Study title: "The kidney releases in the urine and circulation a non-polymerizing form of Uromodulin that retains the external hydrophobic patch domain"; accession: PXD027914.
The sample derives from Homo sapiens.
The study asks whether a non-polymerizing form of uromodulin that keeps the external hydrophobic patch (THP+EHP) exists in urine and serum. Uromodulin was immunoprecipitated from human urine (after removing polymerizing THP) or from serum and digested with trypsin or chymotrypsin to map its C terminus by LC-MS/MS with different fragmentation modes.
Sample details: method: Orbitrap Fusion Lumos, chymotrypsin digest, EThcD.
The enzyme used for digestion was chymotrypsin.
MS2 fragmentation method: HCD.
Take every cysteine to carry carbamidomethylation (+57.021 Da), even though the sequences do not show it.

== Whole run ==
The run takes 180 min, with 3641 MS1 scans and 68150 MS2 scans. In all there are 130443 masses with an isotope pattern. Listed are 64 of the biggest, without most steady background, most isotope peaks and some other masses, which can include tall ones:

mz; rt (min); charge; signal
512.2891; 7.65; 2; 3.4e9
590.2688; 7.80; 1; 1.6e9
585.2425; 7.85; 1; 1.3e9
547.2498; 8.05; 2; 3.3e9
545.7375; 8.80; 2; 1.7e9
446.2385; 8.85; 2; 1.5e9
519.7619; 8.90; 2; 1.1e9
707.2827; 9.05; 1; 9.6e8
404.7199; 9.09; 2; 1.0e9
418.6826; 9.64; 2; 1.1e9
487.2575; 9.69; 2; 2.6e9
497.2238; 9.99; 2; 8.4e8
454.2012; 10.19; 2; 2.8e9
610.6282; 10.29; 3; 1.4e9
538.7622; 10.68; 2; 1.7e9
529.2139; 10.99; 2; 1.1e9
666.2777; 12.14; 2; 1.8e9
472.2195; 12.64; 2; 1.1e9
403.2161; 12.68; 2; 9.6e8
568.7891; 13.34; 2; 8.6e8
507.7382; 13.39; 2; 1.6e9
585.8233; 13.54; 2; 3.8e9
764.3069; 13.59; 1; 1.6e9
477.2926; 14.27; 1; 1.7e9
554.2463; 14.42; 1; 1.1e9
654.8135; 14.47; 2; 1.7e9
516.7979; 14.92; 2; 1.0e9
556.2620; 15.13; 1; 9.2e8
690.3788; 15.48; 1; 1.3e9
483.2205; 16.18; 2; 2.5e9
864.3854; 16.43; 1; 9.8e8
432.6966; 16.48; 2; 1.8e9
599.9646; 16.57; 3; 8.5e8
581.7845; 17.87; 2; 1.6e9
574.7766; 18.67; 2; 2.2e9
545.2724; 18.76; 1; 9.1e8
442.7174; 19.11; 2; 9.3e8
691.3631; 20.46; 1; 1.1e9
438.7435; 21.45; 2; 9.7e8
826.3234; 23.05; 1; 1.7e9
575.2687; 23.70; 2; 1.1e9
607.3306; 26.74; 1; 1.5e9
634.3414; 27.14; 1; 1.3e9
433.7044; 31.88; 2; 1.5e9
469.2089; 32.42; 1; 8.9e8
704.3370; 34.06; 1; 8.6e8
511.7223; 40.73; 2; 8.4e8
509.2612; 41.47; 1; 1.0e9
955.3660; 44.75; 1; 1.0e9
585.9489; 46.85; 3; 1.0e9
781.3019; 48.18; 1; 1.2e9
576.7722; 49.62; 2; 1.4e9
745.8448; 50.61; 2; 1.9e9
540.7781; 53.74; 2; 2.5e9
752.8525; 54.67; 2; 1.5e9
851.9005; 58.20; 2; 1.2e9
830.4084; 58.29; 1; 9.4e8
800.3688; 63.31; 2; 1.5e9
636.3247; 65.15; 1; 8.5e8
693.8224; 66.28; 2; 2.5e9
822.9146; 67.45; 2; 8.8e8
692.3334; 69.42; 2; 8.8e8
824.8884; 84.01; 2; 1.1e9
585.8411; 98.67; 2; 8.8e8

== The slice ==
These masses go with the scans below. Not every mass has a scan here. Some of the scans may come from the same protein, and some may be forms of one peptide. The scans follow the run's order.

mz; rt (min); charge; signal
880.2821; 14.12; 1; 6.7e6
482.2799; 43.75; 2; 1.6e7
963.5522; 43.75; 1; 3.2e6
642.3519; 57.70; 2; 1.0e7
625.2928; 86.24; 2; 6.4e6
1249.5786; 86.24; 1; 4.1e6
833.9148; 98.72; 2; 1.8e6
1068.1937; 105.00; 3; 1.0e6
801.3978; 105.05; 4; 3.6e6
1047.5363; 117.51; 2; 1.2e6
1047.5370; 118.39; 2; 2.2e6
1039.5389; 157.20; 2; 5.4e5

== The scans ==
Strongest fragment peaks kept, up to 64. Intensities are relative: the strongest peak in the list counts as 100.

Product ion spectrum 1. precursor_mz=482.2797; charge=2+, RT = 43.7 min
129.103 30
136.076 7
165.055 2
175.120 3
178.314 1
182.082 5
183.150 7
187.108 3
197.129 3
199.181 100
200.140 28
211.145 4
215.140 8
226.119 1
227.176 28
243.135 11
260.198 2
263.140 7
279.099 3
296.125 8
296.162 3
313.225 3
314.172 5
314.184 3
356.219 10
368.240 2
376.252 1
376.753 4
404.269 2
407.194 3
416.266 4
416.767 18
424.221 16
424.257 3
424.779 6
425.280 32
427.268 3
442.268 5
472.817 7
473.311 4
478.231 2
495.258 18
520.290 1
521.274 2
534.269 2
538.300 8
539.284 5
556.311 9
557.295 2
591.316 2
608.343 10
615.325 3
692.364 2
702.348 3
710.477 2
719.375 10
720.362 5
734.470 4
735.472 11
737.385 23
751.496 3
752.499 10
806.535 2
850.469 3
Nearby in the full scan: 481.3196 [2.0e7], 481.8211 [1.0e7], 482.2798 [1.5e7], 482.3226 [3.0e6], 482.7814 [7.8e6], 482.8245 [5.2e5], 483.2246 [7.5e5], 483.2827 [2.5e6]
Top candidate: LIEIAKNY
Match probability: 0.99
Assignments: immonium Y at 136.076 | y1+ at 182.082 | a2+ at 199.181 | int(AK) at 200.140 | int(IE-CO) at 215.140 | b2+ at 227.176 | int(IE) at 243.135 | y2-NH3+ at 279.099 | y2+ at 296.125 | y5-NH3++ at 296.162 | int(IAK) at 313.225 | int(EIA) at 314.172 | int(AKN) at 314.184 | b3+ at 356.219 | y3-NH3+ at 407.194 | y3+ at 424.221 | int(IAKN) at 427.268 | int(EIAK) at 442.268 | y4-NH3+ at 478.231 | y4+ at 495.258 | y5-NH3+ at 591.316 | y5+ at 608.343 | y6-H2O+ at 719.375 | y6-NH3+ at 720.362 | y6+ at 737.385 | y7+ at 850.469

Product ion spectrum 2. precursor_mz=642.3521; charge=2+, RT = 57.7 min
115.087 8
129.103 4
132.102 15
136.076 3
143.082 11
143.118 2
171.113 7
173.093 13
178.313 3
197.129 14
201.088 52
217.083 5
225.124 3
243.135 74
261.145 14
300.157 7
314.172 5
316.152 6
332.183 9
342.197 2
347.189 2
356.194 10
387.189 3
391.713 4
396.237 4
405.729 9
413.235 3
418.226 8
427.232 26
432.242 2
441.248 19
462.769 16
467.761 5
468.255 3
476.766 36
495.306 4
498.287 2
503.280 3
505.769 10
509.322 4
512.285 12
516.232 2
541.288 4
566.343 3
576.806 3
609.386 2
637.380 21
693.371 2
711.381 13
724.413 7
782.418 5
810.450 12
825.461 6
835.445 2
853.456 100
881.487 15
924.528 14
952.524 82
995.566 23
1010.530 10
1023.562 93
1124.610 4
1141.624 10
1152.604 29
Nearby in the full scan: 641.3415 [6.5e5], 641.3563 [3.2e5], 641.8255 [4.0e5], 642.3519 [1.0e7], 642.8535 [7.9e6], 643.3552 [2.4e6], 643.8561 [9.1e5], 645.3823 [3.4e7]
Top candidate: AAPRLQSEVAEL
Match probability: 0.99
Assignments: a2+ at 115.087 | y1+ at 132.102 | b2+ at 143.082 | int(VA-CO) at 143.118 | int(VA) at 171.113 | int(AE-CO) at 173.093 | int(AE) at 201.088 | int(SE) at 217.083 | y2-H2O+ at 243.135 | y2+ at 261.145 | int(EVA) at 300.157 | y3-H2O+ at 314.172 | int(SEV) at 316.152 | y3+ at 332.183 | int(SEVA) at 387.189 | b4+ at 396.237 | b8-H2O++ at 418.226 | b8++ at 427.232 | b9-H2O++ at 467.761 | b9-NH3++ at 468.255 | b9++ at 476.766 | int(PRLQ) at 495.306 | b10-H2O++ at 503.280 | b5+ at 509.322 | b10++ at 512.285 | b11++ at 576.806 | a6+ at 609.386 | b6+ at 637.380 | int(PRLQSE) at 711.381 | b7+ at 724.413 | a8+ at 825.461 | b8-H2O+ at 835.445 | b8+ at 853.456 | a9+ at 924.528 | b9+ at 952.524 | a10+ at 995.566 | b10+ at 1023.562 | a11+ at 1124.610 | y10+ at 1141.624 | b11+ at 1152.604

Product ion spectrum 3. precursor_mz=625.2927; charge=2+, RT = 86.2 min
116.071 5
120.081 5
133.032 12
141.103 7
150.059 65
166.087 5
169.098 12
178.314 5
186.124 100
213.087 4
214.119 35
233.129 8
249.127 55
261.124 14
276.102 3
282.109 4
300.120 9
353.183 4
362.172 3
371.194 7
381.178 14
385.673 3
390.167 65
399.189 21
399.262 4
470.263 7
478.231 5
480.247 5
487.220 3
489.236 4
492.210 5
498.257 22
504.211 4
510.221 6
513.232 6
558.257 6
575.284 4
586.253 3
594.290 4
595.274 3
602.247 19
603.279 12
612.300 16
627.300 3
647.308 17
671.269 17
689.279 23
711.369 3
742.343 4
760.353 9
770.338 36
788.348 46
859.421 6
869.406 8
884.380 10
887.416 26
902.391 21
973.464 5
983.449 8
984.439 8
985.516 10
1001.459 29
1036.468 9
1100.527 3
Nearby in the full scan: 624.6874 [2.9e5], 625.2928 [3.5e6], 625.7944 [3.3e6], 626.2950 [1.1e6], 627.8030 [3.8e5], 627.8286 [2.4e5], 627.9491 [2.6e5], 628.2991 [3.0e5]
Top candidate: NVPYEPDSVVM
Match probability: 0.99
Assignments: y1+ at 150.059 | a2+ at 186.124 | int(PD) at 213.087 | b2+ at 214.119 | int(PY-CO) at 233.129 | y2+ at 249.127 | int(PY) at 261.124 | int(PDS-H2O) at 282.109 | int(PDS) at 300.120 | int(PYE) at 390.167 | int(PDSV) at 399.189 | int(PYEP) at 487.220 | int(VPYE) at 489.236 | int(PDSVV) at 498.257 | a5+ at 575.284 | b5-NH3+ at 586.253 | int(PYEPD) at 602.247 | b5+ at 603.279 | y6+ at 647.308 | int(PYEPDS) at 689.279 | b8-H2O+ at 884.380 | b8+ at 902.391 | a9+ at 973.464 | b9-H2O+ at 983.449 | b9-NH3+ at 984.439 | b9+ at 1001.459 | y9+ at 1036.468 | b10+ at 1100.527

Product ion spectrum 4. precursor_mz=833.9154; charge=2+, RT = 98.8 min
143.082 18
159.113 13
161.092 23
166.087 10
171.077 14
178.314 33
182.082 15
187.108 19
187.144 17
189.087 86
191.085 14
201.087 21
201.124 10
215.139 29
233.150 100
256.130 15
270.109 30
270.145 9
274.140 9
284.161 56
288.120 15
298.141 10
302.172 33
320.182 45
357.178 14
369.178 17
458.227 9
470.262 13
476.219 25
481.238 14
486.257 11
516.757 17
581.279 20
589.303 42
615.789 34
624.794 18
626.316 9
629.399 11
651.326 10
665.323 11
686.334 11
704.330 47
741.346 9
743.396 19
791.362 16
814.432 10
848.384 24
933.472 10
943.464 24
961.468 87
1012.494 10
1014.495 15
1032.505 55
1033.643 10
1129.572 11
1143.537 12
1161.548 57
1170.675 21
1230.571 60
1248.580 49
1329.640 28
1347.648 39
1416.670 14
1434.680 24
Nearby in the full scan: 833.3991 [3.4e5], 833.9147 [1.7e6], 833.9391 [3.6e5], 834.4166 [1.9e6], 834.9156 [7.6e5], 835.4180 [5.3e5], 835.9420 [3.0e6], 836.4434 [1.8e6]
Top candidate: SMKELDSGLAESVSTL
Match probability: 0.99
Assignments: int(SV-CO) at 159.113 | int(ST-CO) at 161.092 | int(ST-H2O) at 171.077 | int(SV) at 187.108 | int(ST) at 189.087 | a2+ at 191.085 | int(AE) at 201.087 | y2-H2O+ at 215.139 | y2+ at 233.150 | int(SVS-H2O) at 256.130 | int(AES-H2O) at 270.109 | int(SVS) at 274.140 | int(AES) at 288.120 | y3-H2O+ at 302.172 | y3+ at 320.182 | b4+ at 476.219 | b9++ at 481.238 | int(KELD) at 486.257 | b10++ at 516.757 | b11++ at 581.279 | b5+ at 589.303 | b12-H2O++ at 615.789 | b12++ at 624.794 | b13-H2O++ at 665.323 | b6+ at 704.330 | b7+ at 791.362 | b8+ at 848.384 | a9+ at 933.472 | b9-H2O+ at 943.464 | b9+ at 961.468 | b10-H2O+ at 1014.495 | b10+ at 1032.505 | b11-H2O+ at 1143.537 | b11+ at 1161.548 | b12-H2O+ at 1230.571 | b12+ at 1248.580 | b13-H2O+ at 1329.640 | b13+ at 1347.648 | b14-H2O+ at 1416.670 | b14+ at 1434.680

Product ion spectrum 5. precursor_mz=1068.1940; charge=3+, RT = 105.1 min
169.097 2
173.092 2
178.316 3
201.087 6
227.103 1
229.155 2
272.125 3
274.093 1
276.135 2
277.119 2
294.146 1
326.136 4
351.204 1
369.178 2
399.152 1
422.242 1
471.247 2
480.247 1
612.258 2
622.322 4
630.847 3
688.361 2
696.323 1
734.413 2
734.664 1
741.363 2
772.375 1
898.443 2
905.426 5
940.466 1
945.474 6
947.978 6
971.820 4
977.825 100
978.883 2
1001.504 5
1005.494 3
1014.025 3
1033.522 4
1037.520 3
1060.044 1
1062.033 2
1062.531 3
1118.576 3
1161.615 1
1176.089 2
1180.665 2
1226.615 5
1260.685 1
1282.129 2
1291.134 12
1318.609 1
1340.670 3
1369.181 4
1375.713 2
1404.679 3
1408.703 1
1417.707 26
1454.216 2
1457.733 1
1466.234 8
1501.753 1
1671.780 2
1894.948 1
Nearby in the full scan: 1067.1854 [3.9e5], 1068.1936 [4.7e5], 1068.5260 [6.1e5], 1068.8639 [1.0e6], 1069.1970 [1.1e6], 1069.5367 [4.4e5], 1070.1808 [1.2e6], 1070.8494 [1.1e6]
Top candidate: AEAPPGVETDLIDVGFTDDVKKGGPGRGGSGGF
Match probability: 0.99
Assignments: int(AP) at 169.097 | a2+ at 173.092 | b2+ at 201.087 | b3+ at 272.125 | int(PPGV) at 351.204 | b4+ at 369.178 | int(PPGVE) at 480.247 | b7+ at 622.322 | y14++ at 630.847 | y15++ at 688.361 | y19++ at 898.443 | y11+ at 905.426 | y20++ at 947.978 | y30+++ at 977.825 | y31+++ at 1001.504 | y21++ at 1005.494 | y12+ at 1033.522 | y22++ at 1062.033 | parent-NH3+++ at 1062.531 | y23++ at 1118.576 | y13+ at 1161.615 | y24++ at 1176.089 | y25++ at 1226.615 | y14+ at 1260.685 | y26-H2O++ at 1282.129 | y26++ at 1291.134 | y27++ at 1340.670 | y28++ at 1369.181 | y15+ at 1375.713 | y29-H2O++ at 1408.703 | y29++ at 1417.707 | y30-NH3++ at 1457.733 | y30++ at 1466.234 | y31++ at 1501.753 | y20+ at 1894.948

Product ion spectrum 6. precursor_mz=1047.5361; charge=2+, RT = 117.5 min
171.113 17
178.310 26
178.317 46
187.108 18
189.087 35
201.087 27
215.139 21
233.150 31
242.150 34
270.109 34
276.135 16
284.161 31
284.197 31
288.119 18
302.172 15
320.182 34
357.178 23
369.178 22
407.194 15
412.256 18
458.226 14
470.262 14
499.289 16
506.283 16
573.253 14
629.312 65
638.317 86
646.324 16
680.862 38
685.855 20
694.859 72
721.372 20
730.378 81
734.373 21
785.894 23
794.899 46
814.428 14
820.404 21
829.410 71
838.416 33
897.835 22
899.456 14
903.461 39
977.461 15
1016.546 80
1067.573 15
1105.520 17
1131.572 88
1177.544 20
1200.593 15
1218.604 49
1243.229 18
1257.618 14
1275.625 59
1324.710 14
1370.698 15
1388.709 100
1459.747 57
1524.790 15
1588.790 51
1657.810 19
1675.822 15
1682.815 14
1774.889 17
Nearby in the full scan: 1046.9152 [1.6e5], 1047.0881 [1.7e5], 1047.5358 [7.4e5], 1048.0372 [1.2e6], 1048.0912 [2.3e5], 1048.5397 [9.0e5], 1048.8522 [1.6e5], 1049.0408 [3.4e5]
Compared with scan 4, this peptide measures about 427.24 Da heavier. Shared peaks include scan 4's y2+ and y3+. Shifted by that mass: scan 4's b4+ to 903.461 (b8+ here), b5+ to 1016.546 (b9+ here), b6+ to 1131.572 (b10+ here), b7+ to 1218.604 (b11+ here), b8+ to 1275.625 (b12+ here).
Top candidate: GLIQSM(ox)KELDSGLAESVSTL
Match probability: 0.99
Assignments: b2+ at 171.113 | int(SV) at 187.108 | int(ST) at 189.087 | int(AE) at 201.087 | y2-H2O+ at 215.139 | y2+ at 233.150 | int(IQ) at 242.150 | int(AES-H2O) at 270.109 | b3+ at 284.197 | int(AES) at 288.119 | y3-H2O+ at 302.172 | y3+ at 320.182 | b4+ at 412.256 | b5+ at 499.289 | y5+ at 506.283 | b12-H2O++ at 629.312 | b12++ at 638.317 | b6+ at 646.324 | b13-H2O++ at 685.855 | b13++ at 694.859 | b14-H2O++ at 721.372 | b14++ at 730.378 | b15-H2O++ at 785.894 | b15++ at 794.899 | b16-H2O++ at 829.410 | b16++ at 838.416 | b8+ at 903.461 | b9+ at 1016.546 | b10-CH4SO+ at 1067.573 | b10+ at 1131.572 | b11-H2O+ at 1200.593 | b11+ at 1218.604 | b12-H2O+ at 1257.618 | b12+ at 1275.625 | b13-CH4SO+ at 1324.710 | b13-H2O+ at 1370.698 | b13+ at 1388.709 | b14+ at 1459.747 | b15-CH4SO+ at 1524.790 | b15+ at 1588.790 | b16-H2O+ at 1657.810 | b16+ at 1675.822 | y16+ at 1682.815 | b17+ at 1774.889

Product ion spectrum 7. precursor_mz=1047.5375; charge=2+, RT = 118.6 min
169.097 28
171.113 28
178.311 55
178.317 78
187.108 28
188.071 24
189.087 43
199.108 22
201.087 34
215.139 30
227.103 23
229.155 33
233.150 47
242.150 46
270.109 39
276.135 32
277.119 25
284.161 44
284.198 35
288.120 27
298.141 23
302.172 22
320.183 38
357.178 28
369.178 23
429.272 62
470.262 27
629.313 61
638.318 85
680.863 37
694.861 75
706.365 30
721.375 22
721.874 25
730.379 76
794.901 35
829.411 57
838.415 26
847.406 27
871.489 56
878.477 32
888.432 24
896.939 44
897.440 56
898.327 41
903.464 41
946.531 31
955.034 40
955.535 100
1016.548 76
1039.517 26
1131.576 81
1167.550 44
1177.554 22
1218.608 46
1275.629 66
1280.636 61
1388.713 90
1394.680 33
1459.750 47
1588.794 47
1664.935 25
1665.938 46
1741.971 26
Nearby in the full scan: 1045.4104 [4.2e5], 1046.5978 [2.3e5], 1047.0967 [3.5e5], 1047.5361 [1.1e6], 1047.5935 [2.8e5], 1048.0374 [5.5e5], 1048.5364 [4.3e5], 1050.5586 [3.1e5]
Same precursor as scan 6. Recurring here: that scan's b13++, b14+, b14++, b15+, b15++, b16++, y2+ and y3+.
Top candidate: GLIQSM(ox)KELDSGLAESVSTL
Match probability: 0.99
Assignments: int(SV-H2O) at 169.097 | b2+ at 171.113 | int(SV) at 187.108 | int(ST) at 189.087 | int(AE) at 201.087 | y2-H2O+ at 215.139 | y2+ at 233.150 | int(IQ) at 242.150 | int(AES-H2O) at 270.109 | b3+ at 284.198 | int(AES) at 288.120 | y3-H2O+ at 302.172 | y3+ at 320.183 | b12-H2O++ at 629.313 | b12++ at 638.318 | b13++ at 694.861 | y7+ at 706.365 | b14-H2O++ at 721.375 | b14-H2O++ isotope at 721.874 | b14++ at 730.379 | b15++ at 794.901 | b16-H2O++ at 829.411 | b16++ at 838.415 | y17-H2O++ at 896.939 | y17-H2O++ isotope at 897.440 | b8+ at 903.464 | b9+ at 1016.548 | b10+ at 1131.576 | b11+ at 1218.608 | b12+ at 1275.629 | b13+ at 1388.713 | b14+ at 1459.750 | b15+ at 1588.794

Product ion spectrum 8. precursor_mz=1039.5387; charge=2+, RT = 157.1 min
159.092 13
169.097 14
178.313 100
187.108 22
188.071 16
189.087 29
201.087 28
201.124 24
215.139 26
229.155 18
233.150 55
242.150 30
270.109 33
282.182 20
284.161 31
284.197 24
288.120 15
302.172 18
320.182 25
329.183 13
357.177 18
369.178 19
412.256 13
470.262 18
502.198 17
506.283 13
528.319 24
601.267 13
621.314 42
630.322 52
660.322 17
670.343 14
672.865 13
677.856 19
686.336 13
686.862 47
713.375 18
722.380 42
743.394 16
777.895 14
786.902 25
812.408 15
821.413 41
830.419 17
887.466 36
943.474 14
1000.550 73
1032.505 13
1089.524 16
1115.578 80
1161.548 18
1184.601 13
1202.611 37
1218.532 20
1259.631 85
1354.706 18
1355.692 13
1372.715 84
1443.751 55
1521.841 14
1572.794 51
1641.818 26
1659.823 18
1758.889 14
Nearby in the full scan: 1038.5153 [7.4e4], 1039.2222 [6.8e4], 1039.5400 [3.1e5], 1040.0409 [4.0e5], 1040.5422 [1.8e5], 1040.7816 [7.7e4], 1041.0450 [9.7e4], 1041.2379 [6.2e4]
Against scan 6, this peptide measures about 15.99 Da lighter. Recurring here: scan 6's b3+, b4+, y2+, y3+ and y5+. Moved by the same mass: that scan's b8+ to 887.466, b9+ to 1000.550, b10+ to 1115.578, b11+ to 1202.611, b12+ to 1259.631.
Top candidate: GLIQSMKELDSGLAESVSTL
Match probability: 0.99
Assignments: int(SV-H2O) at 169.097 | int(SV) at 187.108 | int(ST) at 189.087 | int(AE) at 201.087 | y2-H2O+ at 215.139 | y2+ at 233.150 | int(IQ) at 242.150 | int(AES-H2O) at 270.109 | b3+ at 284.197 | int(AES) at 288.120 | y3-H2O+ at 302.172 | y3+ at 320.182 | int(IQS) at 329.183 | b4+ at 412.256 | y5+ at 506.283 | b12-H2O++ at 621.314 | b13-H2O++ at 677.856 | b13++ at 686.862 | b14-H2O++ at 713.375 | b14++ at 722.380 | b15-H2O++ at 777.895 | b15++ at 786.902 | b16-H2O++ at 821.413 | b16++ at 830.419 | b8+ at 887.466 | b9+ at 1000.550 | b10+ at 1115.578 | b11-H2O+ at 1184.601 | b11+ at 1202.611 | b12+ at 1259.631 | b13-H2O+ at 1354.706 | b13-NH3+ at 1355.692 | b13+ at 1372.715 | b14+ at 1443.751 | b15+ at 1572.794 | b16-H2O+ at 1641.818 | b16+ at 1659.823 | b17+ at 1758.889

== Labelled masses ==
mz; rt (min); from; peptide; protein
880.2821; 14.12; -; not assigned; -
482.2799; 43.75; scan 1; LIEIAKNY; IST1
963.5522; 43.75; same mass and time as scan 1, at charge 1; LIEIAKNY; IST1
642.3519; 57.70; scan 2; AAPRLQSEVAEL; IST1
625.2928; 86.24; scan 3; NVPYEPDSVVM; IST1
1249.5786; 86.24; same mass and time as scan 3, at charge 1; NVPYEPDSVVM; IST1
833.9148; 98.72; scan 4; SMKELDSGLAESVSTL; IST1
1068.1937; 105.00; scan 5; AEAPPGVETDLIDVGFTDDVKKGGPGRGGSGGF; IST1
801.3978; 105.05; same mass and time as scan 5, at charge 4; AEAPPGVETDLIDVGFTDDVKKGGPGRGGSGGF; IST1
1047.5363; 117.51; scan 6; GLIQSM(ox)KELDSGLAESVSTL; IST1
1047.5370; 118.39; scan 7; GLIQSM(ox)KELDSGLAESVSTL; IST1
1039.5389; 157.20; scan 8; GLIQSMKELDSGLAESVSTL; IST1

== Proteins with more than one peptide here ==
- Scans 1, 2, 3, 4, 5, 6, 7 and 8: 6 peptides of IST1 homolog (IST1, P53990). These scans cover residues 84-103, 106-117 and 166-217 of its 364 residues.